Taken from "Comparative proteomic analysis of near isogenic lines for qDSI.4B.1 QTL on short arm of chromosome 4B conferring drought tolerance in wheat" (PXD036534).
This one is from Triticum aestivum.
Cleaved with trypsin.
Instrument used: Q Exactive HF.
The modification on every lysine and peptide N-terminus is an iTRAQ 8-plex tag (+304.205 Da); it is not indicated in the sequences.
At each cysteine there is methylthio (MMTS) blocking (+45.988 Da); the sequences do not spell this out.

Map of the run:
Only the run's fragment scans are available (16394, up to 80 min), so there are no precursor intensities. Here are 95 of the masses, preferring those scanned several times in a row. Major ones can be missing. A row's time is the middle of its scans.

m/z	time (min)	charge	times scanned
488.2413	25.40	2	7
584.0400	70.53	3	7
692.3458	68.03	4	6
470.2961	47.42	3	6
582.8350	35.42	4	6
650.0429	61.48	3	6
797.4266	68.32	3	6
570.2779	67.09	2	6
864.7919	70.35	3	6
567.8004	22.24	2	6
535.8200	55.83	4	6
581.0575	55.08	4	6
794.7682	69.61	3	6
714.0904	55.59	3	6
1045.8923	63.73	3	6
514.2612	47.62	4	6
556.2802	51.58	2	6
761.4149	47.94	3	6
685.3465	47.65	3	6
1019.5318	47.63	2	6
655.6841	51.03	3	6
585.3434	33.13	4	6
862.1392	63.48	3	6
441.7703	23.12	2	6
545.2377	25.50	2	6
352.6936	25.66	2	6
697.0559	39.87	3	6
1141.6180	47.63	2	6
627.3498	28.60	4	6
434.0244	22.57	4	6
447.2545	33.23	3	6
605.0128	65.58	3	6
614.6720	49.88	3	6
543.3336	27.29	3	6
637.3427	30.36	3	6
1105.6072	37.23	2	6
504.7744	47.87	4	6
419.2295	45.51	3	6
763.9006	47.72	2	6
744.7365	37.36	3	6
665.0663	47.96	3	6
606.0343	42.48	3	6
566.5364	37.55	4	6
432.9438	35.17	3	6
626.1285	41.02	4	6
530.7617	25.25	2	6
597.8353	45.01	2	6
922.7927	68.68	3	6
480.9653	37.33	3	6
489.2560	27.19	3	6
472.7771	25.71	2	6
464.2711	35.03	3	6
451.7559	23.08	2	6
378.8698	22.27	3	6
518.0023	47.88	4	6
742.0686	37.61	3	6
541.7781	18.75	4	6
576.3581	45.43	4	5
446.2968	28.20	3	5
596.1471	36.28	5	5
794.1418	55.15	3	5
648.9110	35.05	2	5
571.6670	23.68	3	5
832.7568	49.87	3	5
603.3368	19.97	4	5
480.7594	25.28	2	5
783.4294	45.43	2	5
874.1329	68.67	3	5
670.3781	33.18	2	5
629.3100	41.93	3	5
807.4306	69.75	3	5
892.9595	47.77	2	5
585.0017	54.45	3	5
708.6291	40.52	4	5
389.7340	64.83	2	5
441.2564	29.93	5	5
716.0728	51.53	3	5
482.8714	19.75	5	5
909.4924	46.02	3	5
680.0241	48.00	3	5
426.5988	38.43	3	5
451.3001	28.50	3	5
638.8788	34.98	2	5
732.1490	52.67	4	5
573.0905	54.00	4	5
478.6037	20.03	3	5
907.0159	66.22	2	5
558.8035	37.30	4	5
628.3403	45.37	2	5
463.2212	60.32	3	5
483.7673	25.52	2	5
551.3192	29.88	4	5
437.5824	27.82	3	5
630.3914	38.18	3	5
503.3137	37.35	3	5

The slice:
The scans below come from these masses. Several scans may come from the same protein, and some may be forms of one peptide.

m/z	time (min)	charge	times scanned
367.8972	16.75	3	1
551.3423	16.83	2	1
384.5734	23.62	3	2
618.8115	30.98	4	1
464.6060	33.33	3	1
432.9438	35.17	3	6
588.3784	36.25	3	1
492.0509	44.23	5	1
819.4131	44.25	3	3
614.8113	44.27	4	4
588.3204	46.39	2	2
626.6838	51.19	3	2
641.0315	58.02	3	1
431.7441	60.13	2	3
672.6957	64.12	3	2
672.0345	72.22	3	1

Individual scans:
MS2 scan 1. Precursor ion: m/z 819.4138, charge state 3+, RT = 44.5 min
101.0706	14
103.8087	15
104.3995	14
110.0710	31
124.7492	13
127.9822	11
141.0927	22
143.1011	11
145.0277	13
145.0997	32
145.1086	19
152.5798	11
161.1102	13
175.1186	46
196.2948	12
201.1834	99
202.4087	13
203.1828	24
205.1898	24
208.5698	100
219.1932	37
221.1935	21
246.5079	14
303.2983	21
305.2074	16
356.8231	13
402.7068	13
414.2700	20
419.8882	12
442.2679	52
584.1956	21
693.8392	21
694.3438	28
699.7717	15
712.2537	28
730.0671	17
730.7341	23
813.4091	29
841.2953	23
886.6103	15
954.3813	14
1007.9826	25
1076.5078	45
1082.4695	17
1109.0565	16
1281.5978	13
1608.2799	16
Suggested sequence: HTGQNIDKIEQCMER 99%
Protein: ATP-dependent Clp protease proteolytic subunit (CFC21_083623, A0A9R1I987)
Peak assignments: {"101.0706": "immonium Q", "110.0710": "immonium H", "175.1186": "y1", "414.2700": "a1", "442.2679": "b1", "584.1956": "y4", "693.8392": "y8²⁺", "694.3438": "y8²⁺ M+1", "712.2537": "y5", "813.4091": "precursor-H2O³⁺", "841.2953": "y6", "954.3813": "y7", "1007.9826": "y14²⁺"}

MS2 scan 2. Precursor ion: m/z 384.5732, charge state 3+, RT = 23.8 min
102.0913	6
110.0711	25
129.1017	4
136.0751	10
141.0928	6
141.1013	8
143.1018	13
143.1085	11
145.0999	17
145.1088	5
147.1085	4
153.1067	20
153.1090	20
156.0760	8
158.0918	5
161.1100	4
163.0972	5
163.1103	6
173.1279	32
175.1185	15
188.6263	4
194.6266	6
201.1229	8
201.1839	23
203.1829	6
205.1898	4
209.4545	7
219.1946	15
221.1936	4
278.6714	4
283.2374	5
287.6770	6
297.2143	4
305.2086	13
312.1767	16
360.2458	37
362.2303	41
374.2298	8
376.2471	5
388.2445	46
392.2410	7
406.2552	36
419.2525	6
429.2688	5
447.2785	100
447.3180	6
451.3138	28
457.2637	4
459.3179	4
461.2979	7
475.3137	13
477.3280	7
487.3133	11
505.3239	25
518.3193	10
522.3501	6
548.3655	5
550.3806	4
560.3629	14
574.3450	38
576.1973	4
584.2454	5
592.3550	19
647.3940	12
Suggested sequence: unassigned

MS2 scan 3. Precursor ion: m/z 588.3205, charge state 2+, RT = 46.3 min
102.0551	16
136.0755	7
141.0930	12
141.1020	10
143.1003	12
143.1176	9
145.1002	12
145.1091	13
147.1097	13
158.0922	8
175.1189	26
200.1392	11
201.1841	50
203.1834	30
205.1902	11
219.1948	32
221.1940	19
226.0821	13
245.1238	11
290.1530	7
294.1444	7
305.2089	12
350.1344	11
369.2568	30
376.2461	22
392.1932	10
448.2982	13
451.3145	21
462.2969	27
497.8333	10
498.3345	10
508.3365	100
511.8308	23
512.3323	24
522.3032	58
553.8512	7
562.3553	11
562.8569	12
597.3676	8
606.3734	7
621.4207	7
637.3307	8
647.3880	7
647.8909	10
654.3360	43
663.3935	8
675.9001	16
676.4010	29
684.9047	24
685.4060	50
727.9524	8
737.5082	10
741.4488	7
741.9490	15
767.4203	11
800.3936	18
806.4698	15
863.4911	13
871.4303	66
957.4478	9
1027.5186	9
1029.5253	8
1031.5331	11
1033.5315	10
Suggested sequence: AYDIFSR 99%
Protein: ATP-dependent Clp protease proteolytic subunit (CFC21_083623, A0A9R1I987)
Peak assignments: {"136.0755": "immonium Y", "158.0922": "y1-NH3", "175.1189": "y1", "245.1238": "y2-NH3", "376.2461": "b1", "392.1932": "y3-NH3", "522.3032": "y4", "637.3307": "y5", "654.3360": "b3", "767.4203": "b4", "800.3936": "y6"}

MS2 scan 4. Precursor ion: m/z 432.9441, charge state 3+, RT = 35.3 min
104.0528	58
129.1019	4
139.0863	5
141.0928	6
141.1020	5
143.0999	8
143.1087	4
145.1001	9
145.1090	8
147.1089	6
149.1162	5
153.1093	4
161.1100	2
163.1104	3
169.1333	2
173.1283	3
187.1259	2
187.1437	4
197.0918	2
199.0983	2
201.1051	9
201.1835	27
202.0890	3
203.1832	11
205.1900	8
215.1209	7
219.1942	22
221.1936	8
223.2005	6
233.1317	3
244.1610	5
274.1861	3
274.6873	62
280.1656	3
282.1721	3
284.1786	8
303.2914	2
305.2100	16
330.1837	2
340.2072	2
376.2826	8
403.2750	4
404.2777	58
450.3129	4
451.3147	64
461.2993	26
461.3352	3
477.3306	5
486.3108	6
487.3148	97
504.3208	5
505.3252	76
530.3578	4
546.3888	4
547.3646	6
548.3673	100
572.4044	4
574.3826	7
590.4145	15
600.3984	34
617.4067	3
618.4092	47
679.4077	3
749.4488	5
Suggested sequence: not identified

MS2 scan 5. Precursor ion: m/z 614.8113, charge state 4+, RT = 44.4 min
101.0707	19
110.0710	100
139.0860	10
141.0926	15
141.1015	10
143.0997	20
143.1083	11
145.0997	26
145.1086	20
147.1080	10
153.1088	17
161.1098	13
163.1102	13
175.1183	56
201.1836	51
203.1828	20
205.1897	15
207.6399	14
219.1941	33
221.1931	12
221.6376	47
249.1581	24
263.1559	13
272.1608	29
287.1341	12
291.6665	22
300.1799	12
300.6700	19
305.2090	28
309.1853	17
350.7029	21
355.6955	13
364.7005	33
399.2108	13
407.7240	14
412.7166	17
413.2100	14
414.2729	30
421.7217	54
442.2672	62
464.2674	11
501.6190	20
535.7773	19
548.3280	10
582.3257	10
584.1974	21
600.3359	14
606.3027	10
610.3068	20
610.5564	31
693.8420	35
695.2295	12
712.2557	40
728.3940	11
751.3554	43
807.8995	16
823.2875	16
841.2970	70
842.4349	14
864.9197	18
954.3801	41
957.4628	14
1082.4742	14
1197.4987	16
Same neutral mass as scan 1, at another charge and at about the same time. Recurring here: that scan's b1, y1, y4, y5, y6, y7 and y8²⁺.
Suggested sequence: HTGQNIDKIEQCMER 99%
Protein: ATP-dependent Clp protease proteolytic subunit (CFC21_083623, A0A9R1I987)
Peak assignments: {"101.0707": "immonium Q", "110.0710": "immonium H", "175.1183": "y1", "221.6376": "b1²⁺", "263.1559": "b2-H2O²⁺", "272.1608": "b2²⁺", "287.1341": "y2-NH3", "291.6665": "b3-H2O²⁺", "300.6700": "b3²⁺", "305.2090": "whole tag", "355.6955": "b4-H2O²⁺", "364.7005": "b4²⁺", "412.7166": "b5-H2O²⁺", "413.2100": "b5-NH3²⁺", "414.2729": "a1", "421.7217": "b5²⁺", "442.2672": "b1", "501.6190": "b8³⁺", "535.7773": "b7²⁺", "548.3280": "int. DK", "582.3257": "b10³⁺", "584.1974": "y4", "600.3359": "b3", "610.3068": "precursor-H2O⁴⁺", "610.5564": "precursor-NH3⁴⁺", "693.8420": "y8²⁺", "695.2295": "y5-NH3", "712.2557": "y5", "728.3940": "b4", "751.3554": "y9²⁺", "807.8995": "y10²⁺", "823.2875": "y6-H2O", "841.2970": "y6", "842.4349": "b5", "864.9197": "y11²⁺", "954.3801": "y7", "957.4628": "y13²⁺"}

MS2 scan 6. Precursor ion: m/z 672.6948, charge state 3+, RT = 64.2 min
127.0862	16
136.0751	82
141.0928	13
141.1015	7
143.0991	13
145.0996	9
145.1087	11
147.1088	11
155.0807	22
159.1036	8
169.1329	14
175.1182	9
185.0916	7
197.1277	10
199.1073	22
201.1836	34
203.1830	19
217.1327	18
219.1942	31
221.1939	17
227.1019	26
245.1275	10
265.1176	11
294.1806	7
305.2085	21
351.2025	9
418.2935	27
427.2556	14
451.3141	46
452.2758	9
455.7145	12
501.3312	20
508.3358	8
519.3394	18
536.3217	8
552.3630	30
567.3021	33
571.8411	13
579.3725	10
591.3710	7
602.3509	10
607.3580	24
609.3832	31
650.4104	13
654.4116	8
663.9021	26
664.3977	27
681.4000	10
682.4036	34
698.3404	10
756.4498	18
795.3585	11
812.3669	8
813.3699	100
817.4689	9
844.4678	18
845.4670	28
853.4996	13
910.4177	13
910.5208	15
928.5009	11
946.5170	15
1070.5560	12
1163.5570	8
Suggested sequence: FDMDPPVGPFGTK 99%
Protein: Phospholipase/carboxylesterase/thioesterase domain-containing protein (TRAES_3BF083200070CFD_c1, A0A077S1R3)
Peak assignments: {"294.1806": "int. PPV", "305.2085": "whole tag", "427.2556": "y5²⁺", "451.3141": "y1", "452.2758": "b1", "552.3630": "y2", "567.3021": "b2", "591.3710": "y3-H2O", "602.3509": "y9²⁺", "609.3832": "y3", "698.3404": "b3", "756.4498": "y4", "795.3585": "b4-H2O", "813.3699": "b4", "853.4996": "y5", "910.4177": "b5", "910.5208": "y6", "1163.5570": "b8"}
Likely also present: LTYYTPEYETK, 3+, precursor 672.70. Ions: b2 519.3394, y3 681.4000, b3 682.4036, y4 844.4678, b4 845.4670, y6 1070.5560

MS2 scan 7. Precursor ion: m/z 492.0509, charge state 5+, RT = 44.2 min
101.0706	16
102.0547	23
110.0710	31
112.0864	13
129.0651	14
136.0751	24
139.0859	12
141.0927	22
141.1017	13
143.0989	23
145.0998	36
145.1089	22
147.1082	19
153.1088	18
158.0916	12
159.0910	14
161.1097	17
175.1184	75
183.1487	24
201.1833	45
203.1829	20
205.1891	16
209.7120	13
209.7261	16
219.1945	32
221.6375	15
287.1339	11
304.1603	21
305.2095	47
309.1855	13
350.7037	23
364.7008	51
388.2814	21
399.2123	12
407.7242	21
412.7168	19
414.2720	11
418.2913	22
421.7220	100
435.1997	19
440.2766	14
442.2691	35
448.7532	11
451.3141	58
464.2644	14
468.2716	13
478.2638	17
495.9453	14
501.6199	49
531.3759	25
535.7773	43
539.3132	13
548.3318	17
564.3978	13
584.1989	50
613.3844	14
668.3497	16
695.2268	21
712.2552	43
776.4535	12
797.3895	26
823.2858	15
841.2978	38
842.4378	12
Same neutral mass as scan 1, in a different charge state and at about the same time. Shared peaks include that scan's b1, y1, y4, y5 and y6.
Suggested sequence: HTGQNIDKIEQCMER 99%
Protein: ATP-dependent Clp protease proteolytic subunit (CFC21_083623, A0A9R1I987)
Peak assignments: {"101.0706": "immonium Q", "102.0547": "immonium E", "110.0710": "immonium H", "112.0864": "immonium R-NH3", "158.0916": "y1-NH3", "175.1184": "y1", "221.6375": "b1²⁺", "287.1339": "y2-NH3", "304.1603": "y2", "305.2095": "whole tag", "364.7008": "b4²⁺", "412.7168": "b5-H2O²⁺", "414.2720": "a1", "421.7220": "b5²⁺", "435.1997": "y3", "442.2691": "b1", "478.2638": "b6²⁺", "501.6199": "b8³⁺", "535.7773": "b7²⁺", "539.3132": "b9³⁺", "548.3318": "int. DK", "584.1989": "y4", "695.2268": "y5-NH3", "712.2552": "y5", "823.2858": "y6-H2O", "841.2978": "y6", "842.4378": "b5"}

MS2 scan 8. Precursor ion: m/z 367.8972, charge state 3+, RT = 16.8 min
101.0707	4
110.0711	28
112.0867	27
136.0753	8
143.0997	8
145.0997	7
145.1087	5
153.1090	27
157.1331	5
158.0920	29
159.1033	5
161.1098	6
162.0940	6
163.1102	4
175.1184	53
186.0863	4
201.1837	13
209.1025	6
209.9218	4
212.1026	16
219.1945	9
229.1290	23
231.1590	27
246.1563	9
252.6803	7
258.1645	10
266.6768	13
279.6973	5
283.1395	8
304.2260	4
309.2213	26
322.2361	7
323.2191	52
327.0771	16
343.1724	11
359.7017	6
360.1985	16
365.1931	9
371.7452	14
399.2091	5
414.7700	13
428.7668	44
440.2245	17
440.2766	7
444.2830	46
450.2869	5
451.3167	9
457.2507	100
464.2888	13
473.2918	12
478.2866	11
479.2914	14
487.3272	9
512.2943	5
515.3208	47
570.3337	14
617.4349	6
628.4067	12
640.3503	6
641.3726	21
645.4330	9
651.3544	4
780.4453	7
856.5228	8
Suggested sequence: RALPNAR 99%
Protein: ATP-dependent Clp protease proteolytic subunit (CFC21_083623, A0A9R1I987)
Peak assignments: {"112.0867": "immonium R-NH3", "158.0920": "y1-NH3", "175.1184": "y1", "186.0863": "int. NA", "212.1026": "int. PN", "229.1290": "y4²⁺", "231.1590": "b1²⁺", "246.1563": "y2", "258.1645": "b2-NH3²⁺", "266.6768": "b2²⁺", "283.1395": "int. PNA", "323.2191": "b3²⁺", "343.1724": "y3-NH3", "360.1985": "y3", "371.7452": "b4²⁺", "428.7668": "b5²⁺", "440.2245": "y4-NH3", "457.2507": "y4", "464.2888": "b6²⁺", "515.3208": "b2-NH3", "570.3337": "y5", "617.4349": "a3", "628.4067": "b3-NH3", "641.3726": "y6", "645.4330": "b3", "856.5228": "b5"}

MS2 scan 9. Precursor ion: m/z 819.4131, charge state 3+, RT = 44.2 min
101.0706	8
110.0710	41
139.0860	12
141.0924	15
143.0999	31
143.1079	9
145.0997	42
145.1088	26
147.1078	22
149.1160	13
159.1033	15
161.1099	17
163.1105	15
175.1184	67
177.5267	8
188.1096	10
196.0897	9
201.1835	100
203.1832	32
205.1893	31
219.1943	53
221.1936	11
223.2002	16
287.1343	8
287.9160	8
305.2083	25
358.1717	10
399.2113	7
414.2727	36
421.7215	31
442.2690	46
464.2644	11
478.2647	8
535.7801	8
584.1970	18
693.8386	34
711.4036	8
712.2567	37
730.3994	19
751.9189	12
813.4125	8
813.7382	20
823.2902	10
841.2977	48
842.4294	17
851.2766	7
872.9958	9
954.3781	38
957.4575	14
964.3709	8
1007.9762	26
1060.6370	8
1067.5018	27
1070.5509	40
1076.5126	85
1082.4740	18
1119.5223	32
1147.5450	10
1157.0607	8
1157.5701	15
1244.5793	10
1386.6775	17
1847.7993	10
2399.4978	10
The same neutral mass as scan 7, at another charge and at about the same time. Recurring here: that scan's b5, b5²⁺, b6²⁺, b7²⁺, y1, y4, y5 and y6.
Suggested sequence: HTGQNIDKIEQCMER 99%
Protein: ATP-dependent Clp protease proteolytic subunit (CFC21_083623, A0A9R1I987)
Peak assignments: {"101.0706": "immonium Q", "110.0710": "immonium H", "175.1184": "y1", "287.1343": "y2-NH3", "305.2083": "whole tag", "414.2727": "a1", "421.7215": "b5²⁺", "442.2690": "b1", "478.2647": "b6²⁺", "535.7801": "b7²⁺", "584.1970": "y4", "693.8386": "y8²⁺", "712.2567": "y5", "751.9189": "b8²⁺", "813.4125": "precursor-H2O³⁺", "813.7382": "precursor-NH3³⁺", "823.2902": "y6-H2O", "841.2977": "y6", "842.4294": "b5", "872.9958": "b10²⁺", "954.3781": "y7", "957.4575": "y13²⁺", "1007.9762": "y14²⁺", "1070.5509": "b7", "1386.6775": "y8"}

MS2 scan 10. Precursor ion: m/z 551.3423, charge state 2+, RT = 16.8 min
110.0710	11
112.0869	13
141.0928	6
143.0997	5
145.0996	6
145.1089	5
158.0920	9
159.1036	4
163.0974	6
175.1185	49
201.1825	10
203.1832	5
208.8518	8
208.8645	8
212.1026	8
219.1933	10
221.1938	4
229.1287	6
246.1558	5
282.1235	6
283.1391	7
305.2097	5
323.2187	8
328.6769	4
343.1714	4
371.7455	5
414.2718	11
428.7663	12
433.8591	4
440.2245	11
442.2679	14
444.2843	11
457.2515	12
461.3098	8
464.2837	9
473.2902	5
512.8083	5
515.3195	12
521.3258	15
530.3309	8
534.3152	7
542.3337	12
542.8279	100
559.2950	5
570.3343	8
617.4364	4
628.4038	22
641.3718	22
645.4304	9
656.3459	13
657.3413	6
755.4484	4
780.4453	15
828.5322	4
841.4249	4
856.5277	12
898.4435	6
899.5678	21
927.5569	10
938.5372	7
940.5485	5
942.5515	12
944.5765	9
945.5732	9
Same neutral mass as scan 8, in a different charge state and at about the same time. Recurring here: scan 8's b5²⁺, b6²⁺, y1, y2, y4, y4²⁺, y5 and y6.
Suggested sequence: RALPNAR 95%
Protein: ATP-dependent Clp protease proteolytic subunit (CFC21_083623, A0A9R1I987)
Peak assignments: {"112.0869": "immonium R-NH3", "158.0920": "y1-NH3", "175.1185": "y1", "212.1026": "int. PN", "229.1287": "y4²⁺", "246.1558": "y2", "283.1391": "int. PNA", "305.2097": "whole tag", "343.1714": "y3-NH3", "371.7455": "b4²⁺", "428.7663": "b5²⁺", "440.2245": "y4-NH3", "457.2515": "y4", "461.3098": "b1", "464.2837": "b6²⁺", "515.3195": "b2-NH3", "542.3337": "precursor-H2O²⁺", "542.8279": "precursor-NH3²⁺", "570.3343": "y5", "617.4364": "a3", "628.4038": "b3-NH3", "641.3718": "y6", "645.4304": "b3", "828.5322": "a5", "856.5277": "b5", "899.5678": "a6", "927.5569": "b6"}

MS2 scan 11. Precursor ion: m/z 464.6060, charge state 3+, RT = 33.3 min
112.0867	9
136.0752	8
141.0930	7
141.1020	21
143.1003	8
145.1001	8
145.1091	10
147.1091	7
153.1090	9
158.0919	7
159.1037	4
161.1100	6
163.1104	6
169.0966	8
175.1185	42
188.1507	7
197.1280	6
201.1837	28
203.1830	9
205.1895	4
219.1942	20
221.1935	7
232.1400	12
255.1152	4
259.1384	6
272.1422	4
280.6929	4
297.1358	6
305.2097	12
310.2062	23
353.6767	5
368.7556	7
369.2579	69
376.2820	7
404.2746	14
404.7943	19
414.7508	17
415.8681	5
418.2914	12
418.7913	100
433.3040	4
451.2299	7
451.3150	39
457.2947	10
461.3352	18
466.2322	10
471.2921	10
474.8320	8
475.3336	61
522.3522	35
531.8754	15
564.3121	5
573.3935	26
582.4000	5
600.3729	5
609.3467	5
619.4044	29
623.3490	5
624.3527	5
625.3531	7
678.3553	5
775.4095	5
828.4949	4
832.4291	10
Suggested sequence: VRGPNLFER 99%
Protein: Cold-regulated protein (CFC21_065690, A0A9R1H3I7)
Peak assignments: {"112.0867": "immonium R-NH3", "158.0919": "y1-NH3", "175.1185": "y1", "259.1384": "y6³⁺", "280.6929": "b2²⁺", "305.2097": "whole tag", "376.2820": "a1", "404.2746": "b1", "414.7508": "b5²⁺", "451.2299": "y3", "471.2921": "b6²⁺", "564.3121": "y4", "600.3729": "b3-NH3", "609.3467": "b8²⁺", "678.3553": "y5", "775.4095": "y6", "828.4949": "b5", "832.4291": "y7"}

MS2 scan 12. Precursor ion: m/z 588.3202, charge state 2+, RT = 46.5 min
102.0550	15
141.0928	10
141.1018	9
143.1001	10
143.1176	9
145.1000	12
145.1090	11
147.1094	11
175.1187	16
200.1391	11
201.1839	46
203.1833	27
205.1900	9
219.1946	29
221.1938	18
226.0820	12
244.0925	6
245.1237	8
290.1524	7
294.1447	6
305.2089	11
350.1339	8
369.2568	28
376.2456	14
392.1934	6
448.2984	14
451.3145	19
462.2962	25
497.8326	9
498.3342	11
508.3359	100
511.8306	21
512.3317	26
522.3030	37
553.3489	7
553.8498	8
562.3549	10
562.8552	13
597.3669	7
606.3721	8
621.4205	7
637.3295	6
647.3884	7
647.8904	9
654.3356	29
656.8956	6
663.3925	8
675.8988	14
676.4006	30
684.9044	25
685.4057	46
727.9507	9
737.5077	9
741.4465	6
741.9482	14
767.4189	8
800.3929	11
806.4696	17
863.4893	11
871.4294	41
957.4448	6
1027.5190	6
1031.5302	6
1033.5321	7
The same precursor as scan 3 and at about the same time. The peaks in common include that scan's b1, b3, b4, y1, y4, y5 and y6.
Suggested sequence: AYDIFSR 90%
Protein: ATP-dependent Clp protease proteolytic subunit (CFC21_083623, A0A9R1I987)
Peak assignments: {"175.1187": "y1", "245.1237": "y2-NH3", "376.2456": "b1", "392.1934": "y3-NH3", "522.3030": "y4", "637.3295": "y5", "654.3356": "b3", "767.4189": "b4", "800.3929": "y6"}

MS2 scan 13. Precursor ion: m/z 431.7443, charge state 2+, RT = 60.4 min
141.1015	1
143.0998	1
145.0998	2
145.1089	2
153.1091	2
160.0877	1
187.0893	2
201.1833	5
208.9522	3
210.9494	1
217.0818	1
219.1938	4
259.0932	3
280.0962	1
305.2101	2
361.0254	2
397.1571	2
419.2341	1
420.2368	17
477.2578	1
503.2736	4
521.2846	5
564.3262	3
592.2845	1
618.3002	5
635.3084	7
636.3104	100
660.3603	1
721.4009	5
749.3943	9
Suggested sequence: none found

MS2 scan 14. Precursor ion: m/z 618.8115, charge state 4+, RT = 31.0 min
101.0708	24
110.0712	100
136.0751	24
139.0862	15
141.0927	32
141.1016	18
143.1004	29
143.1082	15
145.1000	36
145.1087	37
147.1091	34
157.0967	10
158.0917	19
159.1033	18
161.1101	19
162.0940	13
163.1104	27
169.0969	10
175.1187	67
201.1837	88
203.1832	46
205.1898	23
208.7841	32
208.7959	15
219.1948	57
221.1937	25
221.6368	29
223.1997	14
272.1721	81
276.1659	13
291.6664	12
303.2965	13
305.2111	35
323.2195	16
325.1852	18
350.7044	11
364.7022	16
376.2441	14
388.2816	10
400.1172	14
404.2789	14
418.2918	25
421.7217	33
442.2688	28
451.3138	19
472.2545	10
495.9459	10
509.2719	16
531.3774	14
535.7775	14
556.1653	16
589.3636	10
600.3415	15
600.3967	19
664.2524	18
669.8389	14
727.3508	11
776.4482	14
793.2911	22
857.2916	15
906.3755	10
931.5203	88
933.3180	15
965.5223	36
Compared with scan 1, this peptide measures about 16.00 Da heavier. The peaks in common include scan 1's b1 and y1. Moved by the same mass: that scan's y6 to 857.2916.
Suggested sequence: HTGQNIDKIEQCM[Oxidation]ER 99%
Protein: ATP-dependent Clp protease proteolytic subunit (CFC21_083623, A0A9R1I987)
Peak assignments: {"101.0708": "immonium Q", "110.0712": "immonium H", "158.0917": "y1-NH3", "175.1187": "y1", "221.6368": "b1²⁺", "291.6664": "b3-H2O²⁺", "305.2111": "whole tag", "364.7022": "b4²⁺", "421.7217": "b5²⁺", "442.2688": "b1", "535.7775": "b7²⁺", "600.3415": "b3", "664.2524": "y5-CH4SO", "793.2911": "y6-CH4SO", "857.2916": "y6", "906.3755": "y7-CH4SO"}

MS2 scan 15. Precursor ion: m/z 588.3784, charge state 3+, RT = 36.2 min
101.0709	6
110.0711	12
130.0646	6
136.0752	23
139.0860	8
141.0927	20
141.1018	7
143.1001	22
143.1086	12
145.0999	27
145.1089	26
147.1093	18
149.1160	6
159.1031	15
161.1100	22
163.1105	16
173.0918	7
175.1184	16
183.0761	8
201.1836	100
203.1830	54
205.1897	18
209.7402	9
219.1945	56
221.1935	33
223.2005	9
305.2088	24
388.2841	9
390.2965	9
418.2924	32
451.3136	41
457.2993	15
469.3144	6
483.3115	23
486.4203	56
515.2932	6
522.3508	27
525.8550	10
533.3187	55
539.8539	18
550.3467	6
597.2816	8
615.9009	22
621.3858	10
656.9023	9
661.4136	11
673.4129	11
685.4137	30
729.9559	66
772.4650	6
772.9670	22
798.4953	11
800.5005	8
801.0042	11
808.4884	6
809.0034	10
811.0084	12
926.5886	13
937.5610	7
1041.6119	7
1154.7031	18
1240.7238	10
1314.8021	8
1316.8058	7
Suggested sequence: LN[Deamidated]KIYAK 99%
Protein: ATP-dependent Clp protease proteolytic subunit (CFC21_083623, A0A9R1I987)
Peak assignments: {"136.0752": "immonium Y", "305.2088": "whole tag", "390.2965": "a1", "418.2924": "b1", "451.3136": "y1", "483.3115": "b3²⁺", "522.3508": "y2", "533.3187": "b2", "539.8539": "b4²⁺", "615.9009": "y5²⁺", "621.3858": "b5²⁺", "656.9023": "b6²⁺", "661.4136": "int. N[Deamidated]KI", "673.4129": "y6²⁺", "685.4137": "y3", "798.4953": "y4"}

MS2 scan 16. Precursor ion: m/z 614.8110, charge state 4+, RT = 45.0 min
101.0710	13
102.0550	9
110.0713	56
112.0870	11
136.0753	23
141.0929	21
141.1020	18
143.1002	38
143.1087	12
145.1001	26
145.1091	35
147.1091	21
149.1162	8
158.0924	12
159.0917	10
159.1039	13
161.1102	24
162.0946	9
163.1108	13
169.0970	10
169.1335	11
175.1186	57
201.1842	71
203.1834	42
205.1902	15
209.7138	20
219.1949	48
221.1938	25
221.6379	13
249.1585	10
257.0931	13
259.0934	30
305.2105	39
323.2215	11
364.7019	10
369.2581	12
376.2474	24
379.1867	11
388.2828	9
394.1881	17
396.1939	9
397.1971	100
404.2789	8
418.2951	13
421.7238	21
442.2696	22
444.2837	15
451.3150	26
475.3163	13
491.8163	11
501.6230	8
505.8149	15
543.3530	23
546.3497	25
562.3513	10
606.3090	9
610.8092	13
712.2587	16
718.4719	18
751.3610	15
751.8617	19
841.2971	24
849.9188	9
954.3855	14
The same precursor as scan 5. Recurring here: that scan's b4²⁺, b5²⁺, b8³⁺, y1, y5, y6, y7 and y9²⁺.
Suggested sequence: HTGQNIDKIEQCMER 99%
Protein: ATP-dependent Clp protease proteolytic subunit (CFC21_083623, A0A9R1I987)
Peak assignments: {"101.0710": "immonium Q", "102.0550": "immonium E", "110.0713": "immonium H", "112.0870": "immonium R-NH3", "158.0924": "y1-NH3", "175.1186": "y1", "221.6379": "b1²⁺", "305.2105": "whole tag", "364.7019": "b4²⁺", "421.7238": "b5²⁺", "442.2696": "b1", "501.6230": "b8³⁺", "712.2587": "y5", "751.3610": "y9²⁺", "751.8617": "y9²⁺ M+1", "841.2971": "y6", "954.3855": "y7"}

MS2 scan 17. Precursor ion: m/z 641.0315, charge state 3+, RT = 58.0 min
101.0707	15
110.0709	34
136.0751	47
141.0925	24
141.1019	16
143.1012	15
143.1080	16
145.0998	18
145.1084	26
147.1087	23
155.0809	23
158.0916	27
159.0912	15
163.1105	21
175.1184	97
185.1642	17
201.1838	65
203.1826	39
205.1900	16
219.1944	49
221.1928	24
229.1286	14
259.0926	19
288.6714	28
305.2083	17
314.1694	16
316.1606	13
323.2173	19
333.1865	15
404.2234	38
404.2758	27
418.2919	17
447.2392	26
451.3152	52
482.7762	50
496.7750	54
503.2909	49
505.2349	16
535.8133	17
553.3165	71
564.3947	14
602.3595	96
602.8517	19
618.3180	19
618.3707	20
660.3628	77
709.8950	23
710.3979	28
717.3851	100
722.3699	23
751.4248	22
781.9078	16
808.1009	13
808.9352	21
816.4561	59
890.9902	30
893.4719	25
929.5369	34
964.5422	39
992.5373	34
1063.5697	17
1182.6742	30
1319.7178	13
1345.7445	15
Suggested sequence: DRYPGVLVDVVASAR 99%
Protein: Photosynthetic NDH subunit of subcomplex B 1, chloroplastic (LOC123086806, A0A3B6HX37)
Peak assignments: {"136.0751": "immonium Y", "155.0809": "int. PG", "158.0916": "y1-NH3", "175.1184": "y1", "229.1286": "y2-NH3", "288.6714": "b2²⁺", "314.1694": "int. VDV", "316.1606": "y3-NH3", "333.1865": "y3", "404.2234": "y4", "447.2392": "b5²⁺", "496.7750": "b6²⁺", "503.2909": "y5", "553.3165": "b7²⁺", "602.3595": "y6", "602.8517": "b8²⁺", "660.3628": "b9²⁺", "709.8950": "b10²⁺", "710.3979": "b10²⁺ M+1", "717.3851": "y7", "722.3699": "b3-NH3", "751.4248": "y14²⁺", "816.4561": "y8", "893.4719": "b5", "929.5369": "y9", "964.5422": "a6", "992.5373": "b6", "1182.6742": "y12", "1319.7178": "b9", "1345.7445": "y13"}

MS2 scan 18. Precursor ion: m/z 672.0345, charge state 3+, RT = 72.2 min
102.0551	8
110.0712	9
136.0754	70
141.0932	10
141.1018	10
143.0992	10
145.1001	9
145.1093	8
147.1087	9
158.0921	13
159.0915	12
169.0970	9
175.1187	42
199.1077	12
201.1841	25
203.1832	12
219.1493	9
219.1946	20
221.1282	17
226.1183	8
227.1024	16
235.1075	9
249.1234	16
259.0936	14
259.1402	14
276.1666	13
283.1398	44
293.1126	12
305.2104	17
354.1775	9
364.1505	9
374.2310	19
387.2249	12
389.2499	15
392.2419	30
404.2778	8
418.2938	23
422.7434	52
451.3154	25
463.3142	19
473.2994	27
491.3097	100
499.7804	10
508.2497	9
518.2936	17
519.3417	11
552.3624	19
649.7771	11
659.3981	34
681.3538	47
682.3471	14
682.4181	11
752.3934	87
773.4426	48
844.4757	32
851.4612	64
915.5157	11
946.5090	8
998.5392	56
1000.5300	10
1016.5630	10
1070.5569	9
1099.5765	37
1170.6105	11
Suggested sequence: SVPANAATFVAYEITR 99%
Protein: Mitochondrial carnitine/acylcarnitine carrier-like protein (LOC123125752, A0A3B5YWS4)
Peak assignments: {"102.0551": "immonium E", "136.0754": "immonium Y", "141.1018": "int. PA-CO", "158.0921": "y1-NH3", "169.0970": "int. PA", "175.1187": "y1", "221.1282": "int. TF-CO", "235.1075": "int. AY", "249.1234": "int. TF", "259.1402": "y2-NH3", "276.1666": "y2", "283.1398": "int. PAN", "293.1126": "int. YE", "305.2104": "whole tag", "354.1775": "int. PANA", "364.1505": "int. AYE", "389.2499": "y3", "392.2419": "b1", "463.3142": "a2", "473.2994": "b2-H2O", "491.3097": "b2", "518.2936": "y4", "659.3981": "b4", "681.3538": "y5", "752.3934": "y6", "773.4426": "b5", "844.4757": "b6", "851.4612": "y7", "915.5157": "b7", "998.5392": "y8", "1016.5630": "b8", "1099.5765": "y9", "1170.6105": "y10"}

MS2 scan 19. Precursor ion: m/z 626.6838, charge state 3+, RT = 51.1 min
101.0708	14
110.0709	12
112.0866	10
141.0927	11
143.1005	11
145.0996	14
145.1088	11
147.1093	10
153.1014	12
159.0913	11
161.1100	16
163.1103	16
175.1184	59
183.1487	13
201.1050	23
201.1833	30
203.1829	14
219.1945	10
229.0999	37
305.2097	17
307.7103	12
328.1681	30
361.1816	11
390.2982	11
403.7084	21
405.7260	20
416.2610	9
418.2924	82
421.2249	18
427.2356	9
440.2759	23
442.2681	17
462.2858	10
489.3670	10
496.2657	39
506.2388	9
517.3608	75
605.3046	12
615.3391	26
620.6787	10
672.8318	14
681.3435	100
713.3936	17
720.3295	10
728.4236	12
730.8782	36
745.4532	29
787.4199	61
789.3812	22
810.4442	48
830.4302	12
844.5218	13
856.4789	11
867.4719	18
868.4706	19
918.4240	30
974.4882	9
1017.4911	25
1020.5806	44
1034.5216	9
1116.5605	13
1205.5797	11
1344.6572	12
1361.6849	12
Suggested sequence: LVPMVVETTSRGER 99%
Protein: ATP-dependent Clp protease proteolytic subunit (CFC21_083623, A0A9R1I987)
Peak assignments: {"112.0866": "immonium R-NH3", "175.1184": "y1", "201.1050": "int. PM-CO", "229.0999": "int. PM", "305.2097": "whole tag", "328.1681": "int. VPM", "361.1816": "y3", "390.2982": "a1", "403.7084": "y7²⁺", "418.2924": "b1", "427.2356": "int. VPMV", "489.3670": "a2", "517.3608": "b2", "620.6787": "precursor-H2O³⁺", "672.8318": "y12-NH3²⁺", "681.3435": "y12²⁺", "730.8782": "y13²⁺", "745.4532": "b4", "789.3812": "y7-NH3", "844.5218": "b5", "918.4240": "y8-NH3", "1017.4911": "y9-NH3", "1034.5216": "y9", "1116.5605": "y10-NH3", "1344.6572": "y12-NH3", "1361.6849": "y12"}

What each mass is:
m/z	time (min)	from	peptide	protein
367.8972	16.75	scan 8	RALPNAR	ATP-dependent Clp protease proteolytic subunit (A0A9R1I987)
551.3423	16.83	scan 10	RALPNAR	ATP-dependent Clp protease proteolytic subunit (A0A9R1I987)
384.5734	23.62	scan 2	no label	-
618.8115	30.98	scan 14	HTGQNIDKIEQCM[Oxidation]ER	ATP-dependent Clp protease proteolytic subunit (A0A9R1I987)
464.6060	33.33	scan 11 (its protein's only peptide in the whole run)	VRGPNLFER	Cold-regulated protein (A0A9R1H3I7) (rests on one peptide)
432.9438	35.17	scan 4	no label	-
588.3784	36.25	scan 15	LN[Deamidated]KIYAK	ATP-dependent Clp protease proteolytic subunit (A0A9R1I987)
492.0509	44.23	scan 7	HTGQNIDKIEQCMER	ATP-dependent Clp protease proteolytic subunit (A0A9R1I987)
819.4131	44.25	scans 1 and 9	HTGQNIDKIEQCMER	ATP-dependent Clp protease proteolytic subunit (A0A9R1I987)
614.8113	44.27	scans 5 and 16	HTGQNIDKIEQCMER	ATP-dependent Clp protease proteolytic subunit (A0A9R1I987)
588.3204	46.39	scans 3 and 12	AYDIFSR	ATP-dependent Clp protease proteolytic subunit (A0A9R1I987)
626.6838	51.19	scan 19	LVPMVVETTSRGER	ATP-dependent Clp protease proteolytic subunit (A0A9R1I987)
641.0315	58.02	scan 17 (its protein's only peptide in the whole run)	DRYPGVLVDVVASAR	Photosynthetic NDH subunit of subcomplex B 1, chloroplastic (A0A3B6HX37) (rests on one peptide)
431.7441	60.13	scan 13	no label	-
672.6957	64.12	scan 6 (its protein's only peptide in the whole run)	FDMDPPVGPFGTK	Phospholipase/carboxylesterase/thioesterase domain-containing protein (A0A077S1R3) (rests on one peptide)
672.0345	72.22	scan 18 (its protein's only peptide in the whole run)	SVPANAATFVAYEITR	Mitochondrial carnitine/acylcarnitine carrier-like protein (A0A3B5YWS4) (rests on one peptide)

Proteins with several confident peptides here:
- Scans 1, 3, 5, 7, 8, 9, 10, 12, 14, 15, 16 and 19: 5 peptides of ATP-dependent Clp protease proteolytic subunit (CFC21_083623, A0A9R1I987). These scans cover residues 72-92, 182-188 and 219-240 of its 300 residues.